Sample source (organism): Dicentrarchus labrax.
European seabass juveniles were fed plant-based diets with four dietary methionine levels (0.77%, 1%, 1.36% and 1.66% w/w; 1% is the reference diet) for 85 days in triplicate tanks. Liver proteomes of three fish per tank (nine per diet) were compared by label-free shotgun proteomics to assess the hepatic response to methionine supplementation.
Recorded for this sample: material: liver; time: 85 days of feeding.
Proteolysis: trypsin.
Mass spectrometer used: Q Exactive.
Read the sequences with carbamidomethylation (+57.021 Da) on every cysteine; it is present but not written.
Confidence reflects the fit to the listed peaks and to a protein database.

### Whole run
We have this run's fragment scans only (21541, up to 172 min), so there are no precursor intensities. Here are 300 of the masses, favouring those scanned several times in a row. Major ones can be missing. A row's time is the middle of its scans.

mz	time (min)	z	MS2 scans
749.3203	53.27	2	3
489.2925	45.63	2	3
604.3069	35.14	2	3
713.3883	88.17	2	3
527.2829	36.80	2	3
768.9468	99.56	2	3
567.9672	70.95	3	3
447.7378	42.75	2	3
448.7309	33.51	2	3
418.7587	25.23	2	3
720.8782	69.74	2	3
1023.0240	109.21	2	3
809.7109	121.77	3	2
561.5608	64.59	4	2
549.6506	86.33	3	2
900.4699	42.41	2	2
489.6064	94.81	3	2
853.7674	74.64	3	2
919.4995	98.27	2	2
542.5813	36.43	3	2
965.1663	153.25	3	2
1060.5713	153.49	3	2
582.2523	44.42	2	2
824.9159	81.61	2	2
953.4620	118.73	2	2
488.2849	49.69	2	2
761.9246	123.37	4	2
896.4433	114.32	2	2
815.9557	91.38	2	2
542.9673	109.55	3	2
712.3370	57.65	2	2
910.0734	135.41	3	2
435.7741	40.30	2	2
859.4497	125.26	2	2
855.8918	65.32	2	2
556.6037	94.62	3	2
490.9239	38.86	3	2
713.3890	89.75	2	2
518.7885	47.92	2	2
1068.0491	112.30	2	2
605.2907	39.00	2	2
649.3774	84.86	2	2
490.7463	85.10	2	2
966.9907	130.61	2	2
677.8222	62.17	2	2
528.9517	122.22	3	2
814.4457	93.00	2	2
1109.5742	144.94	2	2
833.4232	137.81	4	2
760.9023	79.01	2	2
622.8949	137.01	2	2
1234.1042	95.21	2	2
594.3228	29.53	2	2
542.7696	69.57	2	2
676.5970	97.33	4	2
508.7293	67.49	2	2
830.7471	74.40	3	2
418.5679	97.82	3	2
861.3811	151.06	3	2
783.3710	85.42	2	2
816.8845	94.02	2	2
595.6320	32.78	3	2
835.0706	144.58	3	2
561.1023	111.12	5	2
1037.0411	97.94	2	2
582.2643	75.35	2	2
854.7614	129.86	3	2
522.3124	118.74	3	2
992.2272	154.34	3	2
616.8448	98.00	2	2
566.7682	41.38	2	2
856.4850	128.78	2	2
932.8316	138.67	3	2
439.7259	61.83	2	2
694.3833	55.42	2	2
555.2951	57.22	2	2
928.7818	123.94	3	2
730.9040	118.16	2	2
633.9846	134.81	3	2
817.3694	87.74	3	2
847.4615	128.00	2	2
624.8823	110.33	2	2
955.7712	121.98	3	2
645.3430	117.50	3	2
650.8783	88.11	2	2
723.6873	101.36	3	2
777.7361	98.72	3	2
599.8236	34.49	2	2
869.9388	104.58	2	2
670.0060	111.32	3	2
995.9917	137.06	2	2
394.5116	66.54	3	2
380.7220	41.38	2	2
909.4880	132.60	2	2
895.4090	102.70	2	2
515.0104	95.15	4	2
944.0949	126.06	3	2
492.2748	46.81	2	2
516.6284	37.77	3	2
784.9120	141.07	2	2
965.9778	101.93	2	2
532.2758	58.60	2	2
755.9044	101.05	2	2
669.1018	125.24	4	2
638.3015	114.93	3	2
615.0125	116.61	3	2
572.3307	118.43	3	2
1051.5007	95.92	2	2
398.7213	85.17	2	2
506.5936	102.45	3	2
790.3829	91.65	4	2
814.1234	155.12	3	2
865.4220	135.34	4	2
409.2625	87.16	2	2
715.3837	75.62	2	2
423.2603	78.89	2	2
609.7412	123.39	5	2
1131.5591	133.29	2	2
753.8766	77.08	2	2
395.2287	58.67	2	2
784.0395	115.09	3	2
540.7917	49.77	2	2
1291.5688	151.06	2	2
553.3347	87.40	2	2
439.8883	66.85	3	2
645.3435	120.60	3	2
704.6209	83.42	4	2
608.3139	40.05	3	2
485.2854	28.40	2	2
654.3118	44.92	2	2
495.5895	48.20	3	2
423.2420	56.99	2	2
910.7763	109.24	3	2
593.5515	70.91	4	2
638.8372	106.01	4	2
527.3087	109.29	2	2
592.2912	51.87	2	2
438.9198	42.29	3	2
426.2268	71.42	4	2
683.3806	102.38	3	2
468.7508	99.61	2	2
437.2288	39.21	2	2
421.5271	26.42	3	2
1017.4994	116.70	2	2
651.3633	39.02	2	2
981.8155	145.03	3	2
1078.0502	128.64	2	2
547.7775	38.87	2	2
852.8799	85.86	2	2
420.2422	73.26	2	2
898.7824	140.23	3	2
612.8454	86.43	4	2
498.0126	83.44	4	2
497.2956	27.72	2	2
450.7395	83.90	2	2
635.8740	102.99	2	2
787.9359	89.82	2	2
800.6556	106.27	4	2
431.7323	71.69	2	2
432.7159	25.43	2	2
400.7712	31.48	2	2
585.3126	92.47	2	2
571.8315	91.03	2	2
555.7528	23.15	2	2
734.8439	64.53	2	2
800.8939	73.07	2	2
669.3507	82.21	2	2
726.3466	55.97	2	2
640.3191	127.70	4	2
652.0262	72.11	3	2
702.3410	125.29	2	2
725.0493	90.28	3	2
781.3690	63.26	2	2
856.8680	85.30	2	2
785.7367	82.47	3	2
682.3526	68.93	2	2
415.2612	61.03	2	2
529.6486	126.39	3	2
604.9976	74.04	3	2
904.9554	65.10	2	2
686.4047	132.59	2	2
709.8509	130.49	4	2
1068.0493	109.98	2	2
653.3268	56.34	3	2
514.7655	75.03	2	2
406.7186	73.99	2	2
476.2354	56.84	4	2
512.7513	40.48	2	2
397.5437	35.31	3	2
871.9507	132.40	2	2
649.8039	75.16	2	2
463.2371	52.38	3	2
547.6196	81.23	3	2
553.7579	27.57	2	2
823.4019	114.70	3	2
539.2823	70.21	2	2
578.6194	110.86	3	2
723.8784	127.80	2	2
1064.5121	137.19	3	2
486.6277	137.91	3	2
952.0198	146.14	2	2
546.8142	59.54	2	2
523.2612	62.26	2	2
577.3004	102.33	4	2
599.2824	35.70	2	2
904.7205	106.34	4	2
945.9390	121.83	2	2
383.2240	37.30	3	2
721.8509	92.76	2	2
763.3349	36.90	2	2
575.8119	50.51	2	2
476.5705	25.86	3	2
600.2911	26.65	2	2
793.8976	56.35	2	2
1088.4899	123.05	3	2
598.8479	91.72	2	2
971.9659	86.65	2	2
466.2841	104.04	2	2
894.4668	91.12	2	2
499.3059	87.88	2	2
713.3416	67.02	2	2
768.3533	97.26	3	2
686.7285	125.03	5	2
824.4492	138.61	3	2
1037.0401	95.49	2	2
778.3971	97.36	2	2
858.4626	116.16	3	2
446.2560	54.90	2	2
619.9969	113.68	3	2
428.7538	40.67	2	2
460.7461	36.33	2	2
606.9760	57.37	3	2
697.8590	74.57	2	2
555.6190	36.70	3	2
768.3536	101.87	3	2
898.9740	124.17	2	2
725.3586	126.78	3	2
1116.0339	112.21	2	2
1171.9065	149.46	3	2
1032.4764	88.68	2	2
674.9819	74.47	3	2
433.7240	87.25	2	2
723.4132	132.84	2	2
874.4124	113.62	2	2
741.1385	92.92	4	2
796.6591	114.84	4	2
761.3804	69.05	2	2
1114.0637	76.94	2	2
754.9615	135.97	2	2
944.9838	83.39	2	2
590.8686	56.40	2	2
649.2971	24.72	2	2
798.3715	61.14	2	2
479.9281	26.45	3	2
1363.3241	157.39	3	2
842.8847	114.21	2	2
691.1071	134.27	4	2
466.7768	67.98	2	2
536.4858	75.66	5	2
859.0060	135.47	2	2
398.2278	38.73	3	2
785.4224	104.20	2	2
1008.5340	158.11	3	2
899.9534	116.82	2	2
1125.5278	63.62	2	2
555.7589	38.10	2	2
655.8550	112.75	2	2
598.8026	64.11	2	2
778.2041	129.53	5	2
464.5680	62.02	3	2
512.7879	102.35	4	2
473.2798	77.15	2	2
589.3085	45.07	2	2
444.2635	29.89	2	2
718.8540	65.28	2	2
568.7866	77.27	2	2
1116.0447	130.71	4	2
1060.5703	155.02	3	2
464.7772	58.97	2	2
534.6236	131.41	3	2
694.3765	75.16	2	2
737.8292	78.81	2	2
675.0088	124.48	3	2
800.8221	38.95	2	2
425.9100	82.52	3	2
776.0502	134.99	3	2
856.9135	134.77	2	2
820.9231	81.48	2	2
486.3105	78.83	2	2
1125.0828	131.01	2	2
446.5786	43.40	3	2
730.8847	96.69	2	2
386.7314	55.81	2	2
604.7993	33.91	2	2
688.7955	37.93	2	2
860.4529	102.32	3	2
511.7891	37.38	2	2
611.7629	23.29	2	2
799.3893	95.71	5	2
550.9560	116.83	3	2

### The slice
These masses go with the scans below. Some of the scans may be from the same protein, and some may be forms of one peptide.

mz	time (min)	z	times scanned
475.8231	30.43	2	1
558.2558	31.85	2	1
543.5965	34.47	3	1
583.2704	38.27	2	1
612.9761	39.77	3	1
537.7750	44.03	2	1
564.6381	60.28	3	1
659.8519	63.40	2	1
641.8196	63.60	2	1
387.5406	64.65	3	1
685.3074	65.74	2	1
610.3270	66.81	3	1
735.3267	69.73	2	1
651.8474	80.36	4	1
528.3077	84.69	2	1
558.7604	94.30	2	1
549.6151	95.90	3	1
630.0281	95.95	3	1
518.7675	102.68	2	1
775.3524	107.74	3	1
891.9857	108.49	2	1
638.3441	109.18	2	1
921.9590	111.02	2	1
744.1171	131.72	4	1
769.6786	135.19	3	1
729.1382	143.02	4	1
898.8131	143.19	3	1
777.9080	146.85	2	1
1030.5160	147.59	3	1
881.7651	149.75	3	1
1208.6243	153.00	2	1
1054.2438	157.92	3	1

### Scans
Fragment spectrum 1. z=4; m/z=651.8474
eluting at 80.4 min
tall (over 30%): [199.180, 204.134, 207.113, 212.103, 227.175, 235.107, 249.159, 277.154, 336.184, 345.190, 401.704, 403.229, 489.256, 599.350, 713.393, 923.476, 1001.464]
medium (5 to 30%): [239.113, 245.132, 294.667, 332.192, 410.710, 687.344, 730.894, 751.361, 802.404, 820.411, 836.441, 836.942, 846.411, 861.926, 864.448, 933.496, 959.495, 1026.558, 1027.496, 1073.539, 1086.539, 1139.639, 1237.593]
Top hit: HTLHVTMLPNPSHLEAINPVAQGK
Assignment confidence: 99%
Marked peaks: 204.134 -> y2; 212.103 -> internal PN; 239.113 -> b2; 245.132 -> b4++; 294.667 -> b5++; 332.192 -> y3; 336.184 -> b6-H2O++; 345.190 -> b6++; 401.704 -> b7-H2O++; 403.229 -> y4; 410.710 -> b7++; 489.256 -> b4; 599.350 -> y6; 713.393 -> y7; 730.894 -> y14++; 802.404 -> b7-H2O; 820.411 -> b7; 836.441 -> y16++; 836.942 -> y16++ isotope; 933.496 -> b8; 1026.558 -> y10; 1139.639 -> y11

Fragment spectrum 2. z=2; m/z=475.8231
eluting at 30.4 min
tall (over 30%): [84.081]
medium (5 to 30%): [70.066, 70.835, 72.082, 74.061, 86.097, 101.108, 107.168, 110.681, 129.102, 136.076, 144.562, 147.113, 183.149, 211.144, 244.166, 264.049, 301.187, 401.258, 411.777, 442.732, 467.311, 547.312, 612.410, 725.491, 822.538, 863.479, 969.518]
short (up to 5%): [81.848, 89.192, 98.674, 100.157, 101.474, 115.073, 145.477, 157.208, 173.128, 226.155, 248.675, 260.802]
Top hit: KPLIVVGPK
Assignment confidence: 99%
Marked peaks: 70.066 -> immonium P; 72.082 -> immonium V; 84.081 -> immonium K-NH3; 86.097 -> immonium L/I; 101.108 -> a1; 129.102 -> y1-H2O; 147.113 -> y1; 226.155 -> b2; 244.166 -> y2; 301.187 -> y3; 411.777 -> y8++; 467.311 -> prec-NH3++; 612.410 -> y6; 725.491 -> y7; 822.538 -> y8

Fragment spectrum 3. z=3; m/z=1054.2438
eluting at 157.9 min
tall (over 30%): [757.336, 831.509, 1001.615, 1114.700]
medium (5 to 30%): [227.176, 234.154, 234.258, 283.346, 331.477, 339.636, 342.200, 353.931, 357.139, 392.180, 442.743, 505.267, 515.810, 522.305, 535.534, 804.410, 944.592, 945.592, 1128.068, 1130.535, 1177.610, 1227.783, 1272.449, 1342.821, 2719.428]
Top hit: YDLLLADPLYPGSDLTADILGIPLVFSLR
Assignment confidence: 90%
Marked peaks: 227.176 -> internal LL; 342.200 -> internal DLL; 357.139 -> internal PGSD; 392.180 -> b3; 505.267 -> b4; 522.305 -> y4; 804.410 -> b7; 831.509 -> y7; 944.592 -> y8; 1001.615 -> y9; 1114.700 -> y10; 1177.610 -> b10; 1227.783 -> y11; 1342.821 -> y12

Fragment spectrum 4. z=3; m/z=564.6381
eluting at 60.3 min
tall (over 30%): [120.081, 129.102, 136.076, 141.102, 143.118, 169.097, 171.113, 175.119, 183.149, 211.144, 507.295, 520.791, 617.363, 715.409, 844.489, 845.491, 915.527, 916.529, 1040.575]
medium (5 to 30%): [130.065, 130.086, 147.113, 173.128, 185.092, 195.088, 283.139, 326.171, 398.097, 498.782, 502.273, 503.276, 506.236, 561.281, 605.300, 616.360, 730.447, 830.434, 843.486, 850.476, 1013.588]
Top hit: GIEPSPAPLDPSDIKR
Assignment confidence: 90%
Marked peaks: 143.118 -> a2; 171.113 -> b2; 175.119 -> y1; 326.171 -> internal PLD; 520.791 -> y9++; 715.409 -> y6; 830.434 -> y7; 1040.575 -> y9

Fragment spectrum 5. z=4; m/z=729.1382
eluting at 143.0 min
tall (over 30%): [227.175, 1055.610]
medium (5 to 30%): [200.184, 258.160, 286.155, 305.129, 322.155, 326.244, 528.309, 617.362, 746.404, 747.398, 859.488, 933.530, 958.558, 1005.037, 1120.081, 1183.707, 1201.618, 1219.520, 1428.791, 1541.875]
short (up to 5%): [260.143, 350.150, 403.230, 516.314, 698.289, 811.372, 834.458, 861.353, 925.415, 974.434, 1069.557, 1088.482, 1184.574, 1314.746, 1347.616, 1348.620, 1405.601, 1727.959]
Top hit: ILVWYTEGSHWINMKPVLETLIDR
Assignment confidence: 99%
Marked peaks: 227.175 -> b2; 258.160 -> internal VW-CO; 260.143 -> internal MK; 286.155 -> internal VW; 322.155 -> internal WY-CO; 326.244 -> b3; 350.150 -> internal WY; 403.230 -> y3; 516.314 -> y4; 528.309 -> y9++; 617.362 -> y5; 746.404 -> y6; 859.488 -> y7; 958.558 -> y8; 1005.037 -> y17++; 1055.610 -> y9; 1069.557 -> y18++; 1120.081 -> y19++; 1183.707 -> y10; 1201.618 -> y20++; 1314.746 -> y11; 1428.791 -> y12; 1541.875 -> y13; 1727.959 -> y14

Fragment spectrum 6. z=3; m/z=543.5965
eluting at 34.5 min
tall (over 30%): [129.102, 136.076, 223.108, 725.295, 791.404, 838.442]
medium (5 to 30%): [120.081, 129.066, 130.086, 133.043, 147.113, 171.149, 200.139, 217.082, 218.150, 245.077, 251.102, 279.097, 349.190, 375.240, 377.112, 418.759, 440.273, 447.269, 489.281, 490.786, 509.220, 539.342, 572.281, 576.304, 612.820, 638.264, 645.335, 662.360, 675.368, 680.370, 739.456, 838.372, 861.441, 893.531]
Top hit: KFVGGSSQISECMAK
Assignment confidence: 99%
Marked peaks: 120.081 -> immonium F; 129.102 -> y1-H2O; 130.086 -> y1-NH3; 133.043 -> immonium C(cam); 147.113 -> y1; 200.139 -> y2-H2O; 218.150 -> y2; 349.190 -> y3; 375.240 -> b3; 377.112 -> internal SEC; 489.281 -> b5; 509.220 -> y4; 638.264 -> y5; 645.335 -> b7-H2O; 725.295 -> y6; 791.404 -> b8; 838.372 -> y7

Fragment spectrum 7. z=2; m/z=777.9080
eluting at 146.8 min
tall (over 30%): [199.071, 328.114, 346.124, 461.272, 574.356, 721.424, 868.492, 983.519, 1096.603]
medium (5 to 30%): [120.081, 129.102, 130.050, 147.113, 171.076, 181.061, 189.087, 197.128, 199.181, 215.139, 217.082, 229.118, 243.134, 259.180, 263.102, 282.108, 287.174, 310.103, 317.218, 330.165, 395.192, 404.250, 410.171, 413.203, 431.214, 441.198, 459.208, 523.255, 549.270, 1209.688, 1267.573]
Top hit: ESEIIDFFLGSGLK
Assignment confidence: 99%
Marked peaks: 120.081 -> immonium F; 129.102 -> y1-H2O; 147.113 -> y1; 189.087 -> a2; 199.071 -> b2-H2O; 215.139 -> internal EI-CO; 217.082 -> b2; 229.118 -> internal ID; 243.134 -> internal EI; 263.102 -> internal DF; 317.218 -> y3; 328.114 -> b3-H2O; 330.165 -> internal SEI; 346.124 -> b3; 404.250 -> y4; 410.171 -> internal DFF; 431.214 -> a4; 441.198 -> b4-H2O; 459.208 -> b4; 461.272 -> y5; 523.255 -> internal IDFF; 574.356 -> y6; 721.424 -> y7; 868.492 -> y8; 983.519 -> y9; 1096.603 -> y10; 1209.688 -> y11

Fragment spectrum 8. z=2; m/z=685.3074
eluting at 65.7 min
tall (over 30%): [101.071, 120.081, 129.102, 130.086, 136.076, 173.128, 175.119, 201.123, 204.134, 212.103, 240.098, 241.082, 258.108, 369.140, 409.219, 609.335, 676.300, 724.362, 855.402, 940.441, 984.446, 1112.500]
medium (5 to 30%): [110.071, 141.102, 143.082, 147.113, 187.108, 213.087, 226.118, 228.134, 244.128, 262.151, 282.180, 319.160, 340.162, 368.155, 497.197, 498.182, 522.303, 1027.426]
Top hit: QEQEMDSLSFR
Assignment confidence: 99%
Marked peaks: 101.071 -> a1; 120.081 -> immonium F; 173.128 -> internal SL-CO; 175.119 -> y1; 201.123 -> internal SL; 240.098 -> b2-H2O; 241.082 -> b2-NH3; 258.108 -> b2; 368.155 -> b3-H2O; 369.140 -> b3-NH3; 409.219 -> y3; 497.197 -> b4-H2O; 498.182 -> b4-NH3; 522.303 -> y4; 609.335 -> y5; 676.300 -> prec-H2O++; 724.362 -> y6; 855.402 -> y7; 984.446 -> y8; 1112.500 -> y9

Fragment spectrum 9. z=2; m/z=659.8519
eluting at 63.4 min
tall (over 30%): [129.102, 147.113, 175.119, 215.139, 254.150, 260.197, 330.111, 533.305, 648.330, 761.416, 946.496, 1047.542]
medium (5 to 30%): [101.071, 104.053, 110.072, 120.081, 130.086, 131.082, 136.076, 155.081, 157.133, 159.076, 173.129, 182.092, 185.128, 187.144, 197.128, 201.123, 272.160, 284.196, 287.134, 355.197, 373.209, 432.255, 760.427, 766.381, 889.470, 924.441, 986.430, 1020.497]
Top hit: GTLTGQLN(+0.98)TSGLR
Assignment confidence: 99%
Marked peaks: 101.071 -> immonium Q; 131.082 -> a2; 159.076 -> b2; 175.119 -> y1; 187.144 -> internal TL-CO; 197.128 -> internal TL-H2O; 215.139 -> internal TL; 254.150 -> b3-H2O; 272.160 -> b3; 287.134 -> internal TGQ; 355.197 -> b4-H2O; 373.209 -> b4; 432.255 -> y4; 533.305 -> y5; 648.330 -> y6; 761.416 -> y7; 889.470 -> y8; 946.496 -> y9; 1047.542 -> y10

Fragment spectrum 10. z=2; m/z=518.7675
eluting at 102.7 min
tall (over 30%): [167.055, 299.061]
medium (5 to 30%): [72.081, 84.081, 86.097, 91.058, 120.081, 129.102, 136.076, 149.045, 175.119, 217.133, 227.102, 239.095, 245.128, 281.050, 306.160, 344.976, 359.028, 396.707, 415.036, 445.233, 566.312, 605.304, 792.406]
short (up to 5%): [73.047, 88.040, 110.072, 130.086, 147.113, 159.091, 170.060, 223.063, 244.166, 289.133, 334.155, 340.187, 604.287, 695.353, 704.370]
Top hit: FPPELMFR
Assignment confidence: 95%
Marked peaks: 86.097 -> immonium L/I; 120.081 -> immonium F; 175.119 -> y1; 217.133 -> a2; 245.128 -> b2; 340.187 -> internal PEL; 396.707 -> y6++; 445.233 -> y7++; 566.312 -> y4; 695.353 -> y5; 792.406 -> y6

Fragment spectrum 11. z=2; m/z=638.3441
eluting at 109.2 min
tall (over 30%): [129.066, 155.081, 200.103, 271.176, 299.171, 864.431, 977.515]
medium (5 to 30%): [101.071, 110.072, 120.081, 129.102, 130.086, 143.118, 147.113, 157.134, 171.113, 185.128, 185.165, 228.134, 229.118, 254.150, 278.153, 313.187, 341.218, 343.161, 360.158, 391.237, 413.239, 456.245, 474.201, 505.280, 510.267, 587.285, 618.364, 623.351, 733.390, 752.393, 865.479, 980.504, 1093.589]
Top hit: GAAVIMDLNIMK
Assignment confidence: 99%
Marked peaks: 101.071 -> a2; 129.066 -> b2; 129.102 -> y1-H2O; 130.086 -> y1-NH3; 143.118 -> internal AV-CO; 147.113 -> y1; 171.113 -> internal AV; 200.103 -> b3; 228.134 -> internal LN; 229.118 -> internal DL; 271.176 -> a4; 278.153 -> y2; 299.171 -> b4; 341.218 -> internal LNI; 343.161 -> internal DLN; 360.158 -> internal IMD; 391.237 -> y3; 456.245 -> internal DLNI; 474.201 -> internal MDLN; 505.280 -> y4; 618.364 -> y5; 733.390 -> y6; 864.431 -> y7; 977.515 -> y8

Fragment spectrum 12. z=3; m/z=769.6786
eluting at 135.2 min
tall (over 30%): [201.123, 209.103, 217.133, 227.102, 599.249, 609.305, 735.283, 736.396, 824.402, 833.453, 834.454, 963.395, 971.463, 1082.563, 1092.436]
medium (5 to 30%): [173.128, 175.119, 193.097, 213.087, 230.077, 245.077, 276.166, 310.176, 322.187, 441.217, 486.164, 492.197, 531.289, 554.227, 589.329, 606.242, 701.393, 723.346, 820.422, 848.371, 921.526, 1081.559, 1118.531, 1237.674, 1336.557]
Top hit: (-17.03)-QWGHNELDEPFFTNPAMYK
Assignment confidence: 99%
Marked peaks: 227.102 -> internal EP; 245.077 -> internal DE; 310.176 -> y2; 441.217 -> y3; 492.197 -> b4; 606.242 -> b5; 609.305 -> y5; 723.346 -> y6; 735.283 -> b6; 824.402 -> y7; 848.371 -> b7; 963.395 -> b8; 971.463 -> y8; 1092.436 -> b9; 1118.531 -> y9; 1336.557 -> b11

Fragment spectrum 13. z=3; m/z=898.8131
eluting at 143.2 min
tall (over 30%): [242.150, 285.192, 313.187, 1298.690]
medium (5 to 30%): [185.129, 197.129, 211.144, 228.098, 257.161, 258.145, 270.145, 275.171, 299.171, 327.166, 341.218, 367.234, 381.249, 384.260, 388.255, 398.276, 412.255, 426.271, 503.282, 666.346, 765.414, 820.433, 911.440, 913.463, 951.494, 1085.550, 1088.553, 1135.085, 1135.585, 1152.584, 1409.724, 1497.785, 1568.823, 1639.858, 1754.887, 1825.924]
Top hit: AIGAIVGSTVADAAAQPLHWVYDLQK
Assignment confidence: 99%
Marked peaks: 185.129 -> b2; 211.144 -> internal PL; 242.150 -> b3; 257.161 -> y2-H2O; 258.145 -> y2-NH3; 275.171 -> y2; 285.192 -> a4; 313.187 -> b4; 341.218 -> internal GAIV; 388.255 -> y3; 398.276 -> a5; 426.271 -> b5; 503.282 -> y4; 666.346 -> y5; 765.414 -> y6; 820.433 -> y14++; 913.463 -> y16++; 951.494 -> y7; 1085.550 -> y20++; 1088.553 -> y8; 1135.085 -> y21++; 1135.585 -> y21++ isotope; 1298.690 -> y10; 1409.724 -> y11-NH3; 1497.785 -> y12; 1568.823 -> y13; 1639.858 -> y14; 1754.887 -> y15; 1825.924 -> y16

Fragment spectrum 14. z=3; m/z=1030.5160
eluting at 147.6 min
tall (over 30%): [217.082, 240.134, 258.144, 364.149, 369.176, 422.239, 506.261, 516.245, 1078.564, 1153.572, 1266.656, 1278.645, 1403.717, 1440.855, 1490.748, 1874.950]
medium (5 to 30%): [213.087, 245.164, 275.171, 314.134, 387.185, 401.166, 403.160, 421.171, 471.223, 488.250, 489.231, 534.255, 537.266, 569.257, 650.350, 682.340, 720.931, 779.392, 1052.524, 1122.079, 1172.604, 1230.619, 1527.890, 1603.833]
Top hit: GLSEFPDTSPAIGDVLSHLTSSVELDFGAK
Assignment confidence: 99%
Marked peaks: 213.087 -> internal PD; 217.082 -> internal SE; 240.134 -> b3-H2O; 258.144 -> b3; 275.171 -> y3; 314.134 -> internal PDT; 364.149 -> internal SEF; 369.176 -> b4-H2O; 387.185 -> b4; 401.166 -> internal PDTS; 422.239 -> y4; 506.261 -> a5; 516.245 -> b5-H2O; 534.255 -> b5; 537.266 -> y5; 569.257 -> internal PDTSPA; 650.350 -> y6; 779.392 -> y7; 1052.524 -> y10; 1078.564 -> y21++; 1122.079 -> y22++; 1153.572 -> y11; 1172.604 -> y23++; 1266.656 -> y12; 1278.645 -> y25++; 1403.717 -> y13; 1490.748 -> y14; 1603.833 -> y15; 1874.950 -> y18

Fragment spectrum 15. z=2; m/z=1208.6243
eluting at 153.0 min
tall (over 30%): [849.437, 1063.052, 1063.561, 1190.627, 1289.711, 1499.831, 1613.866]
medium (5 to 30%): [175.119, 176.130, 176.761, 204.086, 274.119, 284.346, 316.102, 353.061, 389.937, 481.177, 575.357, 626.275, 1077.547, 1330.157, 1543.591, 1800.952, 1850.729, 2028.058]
Top hit: GSFPPMWNPIVLLDFNNLWR
Assignment confidence: 90%
Marked peaks: 175.119 -> y1; 274.119 -> b3-H2O; 626.275 -> internal PPMWN; 849.437 -> y6; 1063.052 -> y17++; 1077.547 -> y8; 1190.627 -> y9; 1289.711 -> y10; 1499.831 -> y12; 1613.866 -> y13; 2028.058 -> y16

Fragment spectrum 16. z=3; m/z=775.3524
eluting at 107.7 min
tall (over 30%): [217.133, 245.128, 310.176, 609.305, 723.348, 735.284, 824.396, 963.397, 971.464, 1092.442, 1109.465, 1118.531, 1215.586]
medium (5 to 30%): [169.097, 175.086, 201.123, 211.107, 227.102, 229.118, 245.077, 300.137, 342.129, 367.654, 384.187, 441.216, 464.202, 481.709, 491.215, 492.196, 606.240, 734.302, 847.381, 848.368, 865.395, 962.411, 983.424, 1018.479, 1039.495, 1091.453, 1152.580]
Compared with scan 12, this peptide measures about 17.02 Da heavier. The peaks in common include that scan's y2, y3, y5, y6, y7, y8 and y9. Moved by the same mass: that scan's b7 to 865.395, b9 to 1109.465.
Top hit: QWGHNELDEPFFTNPAMYK
Assignment confidence: 99%
Marked peaks: 169.097 -> internal PA; 201.123 -> internal LD-CO; 217.133 -> internal PF-CO; 227.102 -> internal EP; 229.118 -> internal LD; 245.077 -> internal DE; 245.128 -> internal PF; 300.137 -> internal PAM; 310.176 -> y2; 342.129 -> internal DEP; 367.654 -> b6-H2O++; 384.187 -> internal TNPA; 441.216 -> y3; 481.709 -> b8-H2O++; 491.215 -> b4-H2O; 492.196 -> b4-NH3; 606.240 -> b5-NH3; 609.305 -> y5; 723.348 -> y6; 734.302 -> b6-H2O; 735.284 -> b6-NH3; 824.396 -> y7; 847.381 -> b7-H2O; 848.368 -> b7-NH3; 865.395 -> b7; 962.411 -> b8-H2O; 963.397 -> b8-NH3; 971.464 -> y8; 1091.453 -> b9-H2O; 1092.442 -> b9-NH3; 1109.465 -> b9; 1118.531 -> y9; 1215.586 -> y10

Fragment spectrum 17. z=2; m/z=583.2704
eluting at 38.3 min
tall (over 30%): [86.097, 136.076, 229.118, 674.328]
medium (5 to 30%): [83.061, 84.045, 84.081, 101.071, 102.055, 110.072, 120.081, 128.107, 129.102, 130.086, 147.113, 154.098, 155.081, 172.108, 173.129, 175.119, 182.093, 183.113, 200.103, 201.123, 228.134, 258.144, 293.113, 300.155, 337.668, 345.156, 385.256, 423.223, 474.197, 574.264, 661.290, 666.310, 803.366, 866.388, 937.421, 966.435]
Top hit: IDAAENEFEK
Assignment confidence: 98%
Marked peaks: 84.045 -> immonium E-H2O; 84.081 -> immonium K-NH3; 86.097 -> immonium L/I; 102.055 -> immonium E; 120.081 -> immonium F; 129.102 -> y1-H2O; 130.086 -> y1-NH3; 147.113 -> y1; 201.123 -> a2; 229.118 -> b2; 258.144 -> y2-H2O; 300.155 -> b3; 423.223 -> y3; 574.264 -> prec-H2O++; 666.310 -> y5; 866.388 -> y7; 937.421 -> y8

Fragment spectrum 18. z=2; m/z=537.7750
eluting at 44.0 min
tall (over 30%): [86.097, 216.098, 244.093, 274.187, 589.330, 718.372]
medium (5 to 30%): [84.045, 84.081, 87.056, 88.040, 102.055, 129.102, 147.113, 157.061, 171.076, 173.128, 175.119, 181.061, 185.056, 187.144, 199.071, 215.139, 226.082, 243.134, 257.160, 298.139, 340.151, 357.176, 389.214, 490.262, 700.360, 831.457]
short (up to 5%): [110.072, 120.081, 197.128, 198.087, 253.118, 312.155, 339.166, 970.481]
Top hit: NELEVTDVR
Assignment confidence: 99%
Marked peaks: 84.045 -> immonium E-H2O; 86.097 -> immonium L/I; 87.056 -> a1; 88.040 -> immonium D; 102.055 -> immonium E; 175.119 -> y1; 215.139 -> internal EL-CO; 216.098 -> a2; 226.082 -> b2-H2O; 243.134 -> internal EL; 244.093 -> b2; 257.160 -> y2-NH3; 274.187 -> y2; 339.166 -> b3-H2O; 340.151 -> b3-NH3; 357.176 -> b3; 389.214 -> y3; 490.262 -> y4; 589.330 -> y5; 700.360 -> y6-H2O; 718.372 -> y6; 831.457 -> y7

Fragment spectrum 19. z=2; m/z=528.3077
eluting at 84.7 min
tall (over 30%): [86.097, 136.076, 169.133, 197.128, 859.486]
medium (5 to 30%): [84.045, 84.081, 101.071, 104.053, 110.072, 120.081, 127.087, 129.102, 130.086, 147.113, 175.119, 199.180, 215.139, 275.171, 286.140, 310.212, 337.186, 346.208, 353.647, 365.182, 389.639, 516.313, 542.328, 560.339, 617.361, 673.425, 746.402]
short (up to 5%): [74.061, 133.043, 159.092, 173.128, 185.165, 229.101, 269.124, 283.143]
Relative to scan 5, this peptide measures about 1857.92 Da lighter. The peaks in common include that scan's y4, y5, y6 and y7.
Top hit: PVLETLIDR
Assignment confidence: 99%
Marked peaks: 74.061 -> immonium T; 84.045 -> immonium E-H2O; 86.097 -> immonium L/I; 169.133 -> a2; 175.119 -> y1; 197.128 -> b2; 215.139 -> internal TL; 310.212 -> b3; 516.313 -> y4; 617.361 -> y5; 746.402 -> y6; 859.486 -> y7

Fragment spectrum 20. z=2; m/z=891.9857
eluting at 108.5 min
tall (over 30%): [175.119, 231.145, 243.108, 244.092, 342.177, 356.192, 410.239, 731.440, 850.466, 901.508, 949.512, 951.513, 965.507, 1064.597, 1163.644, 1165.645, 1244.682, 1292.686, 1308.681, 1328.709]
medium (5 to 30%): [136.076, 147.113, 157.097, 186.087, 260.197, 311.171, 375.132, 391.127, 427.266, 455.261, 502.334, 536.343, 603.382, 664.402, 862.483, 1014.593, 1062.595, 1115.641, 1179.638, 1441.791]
Top hit: VGGQLYTLTGEQYILK
Assignment confidence: 99%
Marked peaks: 136.076 -> immonium Y; 147.113 -> y1; 157.097 -> b2; 243.108 -> internal GGQ; 260.197 -> y2; 342.177 -> b4; 356.192 -> internal GGQL; 427.266 -> a5; 455.261 -> b5; 536.343 -> y4; 664.402 -> y5; 850.466 -> y7; 951.513 -> y8; 1064.597 -> y9; 1165.645 -> y10; 1328.709 -> y11; 1441.791 -> y12

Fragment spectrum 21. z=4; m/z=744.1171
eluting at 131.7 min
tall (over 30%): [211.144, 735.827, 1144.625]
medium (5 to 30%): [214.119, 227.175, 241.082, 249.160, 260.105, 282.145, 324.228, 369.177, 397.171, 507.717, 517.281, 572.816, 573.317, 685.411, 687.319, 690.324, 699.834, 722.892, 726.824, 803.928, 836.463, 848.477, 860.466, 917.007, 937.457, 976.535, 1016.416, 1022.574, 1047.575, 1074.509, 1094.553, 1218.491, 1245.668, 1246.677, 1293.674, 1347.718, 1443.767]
Top hit: EEGVDGDTVNMAVVNPTTPAQYFHLLR
Assignment confidence: 90%
Marked peaks: 241.082 -> b2-H2O; 397.171 -> b4-H2O; 572.816 -> y9++; 573.317 -> y9++ isotope; 685.411 -> y5; 848.477 -> y6; 976.535 -> y7; 1016.416 -> b10; 1047.575 -> y8; 1144.625 -> y9; 1218.491 -> b12; 1245.668 -> y10; 1246.677 -> y10 isotope; 1443.767 -> y12

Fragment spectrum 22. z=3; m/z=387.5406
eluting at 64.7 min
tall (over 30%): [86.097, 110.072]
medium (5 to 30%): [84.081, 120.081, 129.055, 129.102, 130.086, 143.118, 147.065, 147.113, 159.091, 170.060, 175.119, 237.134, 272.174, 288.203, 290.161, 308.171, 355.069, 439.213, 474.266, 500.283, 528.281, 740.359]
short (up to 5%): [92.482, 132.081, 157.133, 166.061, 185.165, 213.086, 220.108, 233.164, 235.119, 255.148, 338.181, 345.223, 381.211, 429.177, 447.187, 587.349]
Top hit: IAVHPDFSFK
Assignment confidence: 99%
Marked peaks: 84.081 -> immonium K-NH3; 86.097 -> immonium L/I; 110.072 -> immonium H; 120.081 -> immonium F; 129.102 -> y1-H2O; 130.086 -> y1-NH3; 147.113 -> y1; 157.133 -> a2; 213.086 -> internal PD; 235.119 -> internal HP; 237.134 -> internal VH; 308.171 -> internal AVH; 381.211 -> y3; 439.213 -> y7++; 447.187 -> internal PDFS; 528.281 -> y4; 740.359 -> y6

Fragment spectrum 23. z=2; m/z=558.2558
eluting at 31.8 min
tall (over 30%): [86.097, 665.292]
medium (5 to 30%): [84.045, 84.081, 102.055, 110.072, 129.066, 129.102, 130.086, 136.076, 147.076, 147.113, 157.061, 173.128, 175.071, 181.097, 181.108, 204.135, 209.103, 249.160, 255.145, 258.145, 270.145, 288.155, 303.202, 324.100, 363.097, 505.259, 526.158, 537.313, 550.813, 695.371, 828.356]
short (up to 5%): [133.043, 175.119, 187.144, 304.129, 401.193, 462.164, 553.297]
Top hit: SSLYCSDVGK
Assignment confidence: 99%
Marked peaks: 84.081 -> immonium K-NH3; 86.097 -> immonium L/I; 129.102 -> y1-H2O; 130.086 -> y1-NH3; 133.043 -> immonium C(cam); 136.076 -> immonium Y; 147.076 -> a2; 147.113 -> y1; 157.061 -> b2-H2O; 175.071 -> b2; 204.135 -> y2; 270.145 -> b3-H2O; 288.155 -> b3; 303.202 -> y3; 324.100 -> internal YC; 363.097 -> internal CSD; 462.164 -> internal CSDV; 505.259 -> y5; 526.158 -> internal YCSD; 665.292 -> y6; 828.356 -> y7

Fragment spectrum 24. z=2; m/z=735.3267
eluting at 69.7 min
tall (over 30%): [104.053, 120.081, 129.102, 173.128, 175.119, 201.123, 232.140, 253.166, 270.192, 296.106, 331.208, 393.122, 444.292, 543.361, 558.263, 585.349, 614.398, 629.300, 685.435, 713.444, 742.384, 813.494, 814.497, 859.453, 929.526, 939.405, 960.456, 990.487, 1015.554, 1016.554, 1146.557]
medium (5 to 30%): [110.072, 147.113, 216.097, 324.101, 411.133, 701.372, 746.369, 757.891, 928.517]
Top hit: CYSVSMLAGPNDR
Assignment confidence: 99%
Marked peaks: 104.053 -> immonium M; 175.119 -> y1; 296.106 -> a2; 324.101 -> b2; 393.122 -> b3-H2O; 411.133 -> b3; 558.263 -> y5; 629.300 -> y6; 742.384 -> y7; 960.456 -> y9; 1146.557 -> y11

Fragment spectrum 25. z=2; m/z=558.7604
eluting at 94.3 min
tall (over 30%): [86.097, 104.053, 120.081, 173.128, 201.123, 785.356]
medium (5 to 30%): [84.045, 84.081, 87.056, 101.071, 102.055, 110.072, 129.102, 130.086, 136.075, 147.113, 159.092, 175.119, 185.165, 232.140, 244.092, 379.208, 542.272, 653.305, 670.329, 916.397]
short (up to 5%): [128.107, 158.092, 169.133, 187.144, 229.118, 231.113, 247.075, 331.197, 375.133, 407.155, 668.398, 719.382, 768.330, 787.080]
Top hit: SLMDQYFGR
Assignment confidence: 99%
Marked peaks: 84.045 -> immonium Q-NH3; 86.097 -> immonium L/I; 101.071 -> immonium Q; 104.053 -> immonium M; 120.081 -> immonium F; 136.075 -> immonium Y; 158.092 -> y1-NH3; 173.128 -> a2; 175.119 -> y1; 201.123 -> b2; 232.140 -> y2; 244.092 -> internal DQ; 247.075 -> internal MD; 375.133 -> internal MDQ; 379.208 -> y3; 407.155 -> internal DQY; 542.272 -> y4; 653.305 -> y5-NH3; 670.329 -> y5; 768.330 -> y6-NH3; 785.356 -> y6; 916.397 -> y7

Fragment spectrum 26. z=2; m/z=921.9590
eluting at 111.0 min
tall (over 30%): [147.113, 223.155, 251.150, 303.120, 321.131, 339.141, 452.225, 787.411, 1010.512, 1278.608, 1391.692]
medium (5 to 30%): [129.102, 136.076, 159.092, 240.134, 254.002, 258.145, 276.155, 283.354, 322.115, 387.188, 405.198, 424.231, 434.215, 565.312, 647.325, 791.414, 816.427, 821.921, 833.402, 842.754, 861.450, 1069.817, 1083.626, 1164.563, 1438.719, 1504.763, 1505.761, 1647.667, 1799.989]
Top hit: NSHLINSLMWELEEK
Assignment confidence: 99%
Marked peaks: 129.102 -> y1-H2O; 147.113 -> y1; 159.092 -> immonium W; 223.155 -> internal HL-CO; 251.150 -> internal HL; 258.145 -> y2-H2O; 276.155 -> y2; 321.131 -> b3-H2O; 322.115 -> b3-NH3; 339.141 -> b3; 387.188 -> y3-H2O; 405.198 -> y3; 424.231 -> a4; 434.215 -> b4-H2O; 452.225 -> b4; 565.312 -> b5; 647.325 -> y5; 833.402 -> y6; 861.450 -> b8-H2O; 1010.512 -> b9; 1164.563 -> y9; 1278.608 -> y10; 1391.692 -> y11; 1438.719 -> b12; 1504.763 -> y12; 1505.761 -> y12 isotope

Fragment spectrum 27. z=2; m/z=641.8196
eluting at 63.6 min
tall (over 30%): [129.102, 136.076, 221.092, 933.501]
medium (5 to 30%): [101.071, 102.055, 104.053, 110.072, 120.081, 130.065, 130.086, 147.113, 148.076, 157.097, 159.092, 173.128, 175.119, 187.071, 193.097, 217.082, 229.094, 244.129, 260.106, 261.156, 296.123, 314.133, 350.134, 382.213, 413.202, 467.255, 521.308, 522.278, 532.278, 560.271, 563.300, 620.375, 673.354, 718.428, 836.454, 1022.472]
Top hit: YGEPSEVFINK
Assignment confidence: 99%
Marked peaks: 102.055 -> immonium E; 120.081 -> immonium F; 129.102 -> y1-H2O; 130.086 -> y1-NH3; 136.076 -> immonium Y; 147.113 -> y1; 187.071 -> internal GE; 193.097 -> a2; 217.082 -> internal SE; 221.092 -> b2; 244.129 -> y2-NH3; 261.156 -> y2; 296.123 -> internal EPS-H2O; 314.133 -> internal EPS; 350.134 -> b3; 413.202 -> internal PSEV; 467.255 -> y8++; 521.308 -> y4; 560.271 -> internal PSEVF; 620.375 -> y5; 673.354 -> internal PSEVFI; 836.454 -> y7; 933.501 -> y8

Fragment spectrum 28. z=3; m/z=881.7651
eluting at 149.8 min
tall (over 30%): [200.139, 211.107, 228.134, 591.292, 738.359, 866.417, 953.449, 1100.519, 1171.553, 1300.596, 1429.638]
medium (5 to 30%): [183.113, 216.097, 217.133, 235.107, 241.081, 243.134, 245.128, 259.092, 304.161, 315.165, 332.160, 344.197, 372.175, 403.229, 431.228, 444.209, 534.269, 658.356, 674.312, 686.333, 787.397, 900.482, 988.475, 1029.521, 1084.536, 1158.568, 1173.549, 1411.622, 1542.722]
Top hit: NLSPFVSNELLEEAFSQFGMVER
Assignment confidence: 99%
Marked peaks: 200.139 -> a2; 211.107 -> b2-NH3; 216.097 -> internal SQ; 217.133 -> internal PF-CO; 228.134 -> b2; 235.107 -> internal FS; 241.081 -> internal EE-H2O; 243.134 -> internal EL; 245.128 -> internal PF; 259.092 -> internal EE; 304.161 -> y2; 315.165 -> b3; 332.160 -> internal SPF; 344.197 -> internal PFV; 372.175 -> internal LEE; 403.229 -> y3; 431.228 -> internal SPFV; 444.209 -> internal SNEL; 534.269 -> y4; 591.292 -> y5; 658.356 -> b6; 674.312 -> internal PFVSNE; 738.359 -> y6; 866.417 -> y7; 953.449 -> y8; 988.475 -> b9; 1084.536 -> b10-NH3; 1100.519 -> y9; 1171.553 -> y10; 1300.596 -> y11; 1411.622 -> y12-H2O; 1429.638 -> y12; 1542.722 -> y13

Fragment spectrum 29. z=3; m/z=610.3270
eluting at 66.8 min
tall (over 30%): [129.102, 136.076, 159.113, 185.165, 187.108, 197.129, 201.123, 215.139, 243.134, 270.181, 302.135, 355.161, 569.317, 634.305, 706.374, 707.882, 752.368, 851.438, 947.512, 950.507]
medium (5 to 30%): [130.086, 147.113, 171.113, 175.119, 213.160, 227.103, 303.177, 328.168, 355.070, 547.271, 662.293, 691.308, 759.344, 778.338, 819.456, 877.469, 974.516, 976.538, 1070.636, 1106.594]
Top hit: SVDIPEQIQLHSHLGR
Assignment confidence: 99%
Marked peaks: 159.113 -> a2; 175.119 -> y1; 187.108 -> b2; 302.135 -> b3; 355.161 -> internal PEQ; 569.317 -> y5; 706.374 -> y6; 707.882 -> y12++; 819.456 -> y7; 947.512 -> y8

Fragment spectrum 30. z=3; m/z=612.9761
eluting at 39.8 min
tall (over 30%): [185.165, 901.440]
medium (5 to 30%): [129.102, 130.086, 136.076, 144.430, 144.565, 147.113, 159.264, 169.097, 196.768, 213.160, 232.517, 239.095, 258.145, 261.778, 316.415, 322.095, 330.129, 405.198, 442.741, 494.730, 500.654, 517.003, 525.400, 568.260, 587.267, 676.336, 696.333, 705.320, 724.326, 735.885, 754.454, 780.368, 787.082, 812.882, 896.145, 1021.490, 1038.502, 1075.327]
Top hit: VLGSEEALHPVHYEEK
Assignment confidence: 99%
Marked peaks: 129.102 -> y1-H2O; 130.086 -> y1-NH3; 136.076 -> immonium Y; 147.113 -> y1; 185.165 -> a2; 213.160 -> b2; 258.145 -> y2-H2O; 330.129 -> internal EEA; 405.198 -> y3; 568.260 -> y4; 676.336 -> y11++; 705.320 -> y5; 812.882 -> y14++; 901.440 -> y7; 1038.502 -> y8

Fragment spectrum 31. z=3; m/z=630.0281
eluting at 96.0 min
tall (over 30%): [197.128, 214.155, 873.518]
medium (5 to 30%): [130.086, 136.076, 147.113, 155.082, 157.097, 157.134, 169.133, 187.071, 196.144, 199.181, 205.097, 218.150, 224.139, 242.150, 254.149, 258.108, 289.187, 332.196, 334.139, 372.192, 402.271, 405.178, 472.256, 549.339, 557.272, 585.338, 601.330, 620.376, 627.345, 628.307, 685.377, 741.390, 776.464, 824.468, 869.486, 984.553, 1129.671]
Top hit: QLFGEAIKQPGVAFIAAK
Assignment confidence: 99%
Marked peaks: 130.086 -> y1-NH3; 147.113 -> y1; 155.082 -> internal PG; 157.097 -> internal GV; 187.071 -> internal GE; 205.097 -> internal FG; 214.155 -> a2; 218.150 -> y2; 224.139 -> b2-H2O; 242.150 -> b2; 254.149 -> internal PGV; 258.108 -> internal GEA; 289.187 -> y3; 332.196 -> internal AFI; 334.139 -> internal FGE; 372.192 -> b3-NH3; 402.271 -> y4; 405.178 -> internal FGEA; 472.256 -> internal PGVAF; 549.339 -> y5; 557.272 -> b5-H2O; 585.338 -> internal PGVAFI; 620.376 -> y6; 628.307 -> b6-H2O; 741.390 -> b7-H2O; 776.464 -> y8; 869.486 -> b8-H2O; 873.518 -> y9; 984.553 -> y10-NH3; 1129.671 -> y11

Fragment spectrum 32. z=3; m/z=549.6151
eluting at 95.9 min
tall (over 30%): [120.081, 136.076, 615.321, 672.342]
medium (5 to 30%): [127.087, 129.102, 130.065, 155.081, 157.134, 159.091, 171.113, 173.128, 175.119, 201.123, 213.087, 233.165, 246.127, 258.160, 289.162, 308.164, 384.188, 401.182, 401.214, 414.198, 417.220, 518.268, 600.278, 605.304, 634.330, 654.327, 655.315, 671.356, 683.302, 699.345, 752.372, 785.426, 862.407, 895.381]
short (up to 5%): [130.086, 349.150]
Top hit: WVDLGGAYIGPTQNR
Assignment confidence: 99%
Marked peaks: 127.087 -> internal GP-CO; 136.076 -> immonium Y; 155.081 -> internal GP; 159.091 -> immonium W; 171.113 -> internal LG; 175.119 -> y1; 258.160 -> a2; 289.162 -> y2; 308.164 -> y5++; 349.150 -> internal GGAY; 384.188 -> internal GPTQ; 401.182 -> b3; 417.220 -> y3; 518.268 -> y4; 615.321 -> y5; 654.327 -> y6-H2O; 655.315 -> y6-NH3; 672.342 -> y6; 699.345 -> b7; 785.426 -> y7; 862.407 -> b8

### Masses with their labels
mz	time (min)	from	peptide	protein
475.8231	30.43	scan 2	KPLIVVGPK	2-oxoadipate dehydrogenase complex component E1 (A0A8C4IHJ2)
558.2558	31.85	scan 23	SSLYCSDVGK	2-oxoadipate dehydrogenase complex component E1 (A0A8C4IHJ2)
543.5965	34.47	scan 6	KFVGGSSQISECMAK	mao
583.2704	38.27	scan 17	IDAAENEFEK	sec31a
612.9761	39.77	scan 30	VLGSEEALHPVHYEEK	mao
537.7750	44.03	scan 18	NELEVTDVR	ncl
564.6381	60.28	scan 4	GIEPSPAPLDPSDIKR	Ubiquitin recognition factor in ER-associated degradation protein 1 (A0A8C4E2H9)
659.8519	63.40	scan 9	GTLTGQLN(+0.98)TSGLR	2-oxoadipate dehydrogenase complex component E1 (A0A8C4IHJ2)
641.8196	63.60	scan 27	YGEPSEVFINK	sfpq
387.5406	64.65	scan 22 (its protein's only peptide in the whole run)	IAVHPDFSFK	oxnad1 (rests on one peptide)
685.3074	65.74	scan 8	QEQEMDSLSFR	ppp1r21
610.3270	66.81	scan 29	SVDIPEQIQLHSHLGR	2-oxoadipate dehydrogenase complex component E1 (A0A8C4IHJ2)
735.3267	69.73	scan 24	CYSVSMLAGPNDR	Ubiquitin recognition factor in ER-associated degradation protein 1 (A0A8C4E2H9)
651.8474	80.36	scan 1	HTLHVTMLPNPSHLEAINPVAQGK	2-oxoadipate dehydrogenase complex component E1 (A0A8C4IHJ2)
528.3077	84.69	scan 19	PVLETLIDR	UDP-glucuronosyltransferase (A0A8P4G494)
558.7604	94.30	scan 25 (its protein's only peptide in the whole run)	SLMDQYFGR	eif4g2b (rests on one peptide)
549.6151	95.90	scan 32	WVDLGGAYIGPTQNR	mao
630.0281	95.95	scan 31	QLFGEAIKQPGVAFIAAK	ctsd
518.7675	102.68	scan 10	FPPELMFR	2-oxoadipate dehydrogenase complex component E1 (A0A8C4IHJ2)
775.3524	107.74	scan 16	QWGHNELDEPFFTNPAMYK	2-oxoadipate dehydrogenase complex component E1 (A0A8C4IHJ2)
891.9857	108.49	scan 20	VGGQLYTLTGEQYILK	ctsd
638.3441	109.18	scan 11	GAAVIMDLNIMK	UDP-glucuronosyltransferase (A0A8P4G494)
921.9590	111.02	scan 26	NSHLINSLMWELEEK	EIF3H
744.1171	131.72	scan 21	EEGVDGDTVNMAVVNPTTPAQYFHLLR	2-oxoadipate dehydrogenase complex component E1 (A0A8C4IHJ2)
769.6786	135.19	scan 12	(-17.03)-QWGHNELDEPFFTNPAMYK	2-oxoadipate dehydrogenase complex component E1 (A0A8C4IHJ2)
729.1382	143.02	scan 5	ILVWYTEGSHWINMKPVLETLIDR	UDP-glucuronosyltransferase (A0A8P4G494)
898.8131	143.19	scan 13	AIGAIVGSTVADAAAQPLHWVYDLQK	Crystallin J1C (A0A8C4I4B9)
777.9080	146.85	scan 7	ESEIIDFFLGSGLK	rps2
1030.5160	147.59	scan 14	GLSEFPDTSPAIGDVLSHLTSSVELDFGAK	2-oxoadipate dehydrogenase complex component E1 (A0A8C4IHJ2)
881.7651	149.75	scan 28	NLSPFVSNELLEEAFSQFGMVER	sfpq
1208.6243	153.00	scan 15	GSFPPMWNPIVLLDFNNLWR	mao
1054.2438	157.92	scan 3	YDLLLADPLYPGSDLTADILGIPLVFSLR	a variant or close relative of UDP-glucuronosyltransferase (A0A8P4G494)

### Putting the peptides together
- Scans 1, 2, 9, 10, 12, 14, 16, 21, 23 and 29: 9 peptides of 2-oxoadipate dehydrogenase complex component E1 (A0A8C4IHJ2). These scans cover residues 101-113, 243-250, 254-307, 386-395, 439-457, 545-560, 731-757 and 766-774 of its 925 residues.
- Scans 3, 5, 11 and 19: 4 peptides of UDP-glucuronosyltransferase (A0A8P4G494) or of its close relatives.
- Scans 4 and 24: 2 peptides of Ubiquitin recognition factor in ER-associated degradation protein 1 (A0A8C4E2H9). These scans cover residues 32-44 and 250-265 of its 329 residues.
- Scans 6, 15, 30 and 32: 4 peptides of Amine oxidase (mao, A0A8P4KMH3). These scans cover residues 56-70, 104-123, 212-226 and 374-389 of its 524 residues.
- Scans 20 and 31: 2 peptides of Cathepsin D (ctsd, A0A8C4I4Q0). These scans cover residues 166-183 and 331-346 of its 399 residues.
- Scans 27 and 28: 2 peptides of Splicing factor proline/glutamine-rich (sfpq, A0A8P4KGM0). These scans cover residues 267-277 and 324-346 of its 638 residues.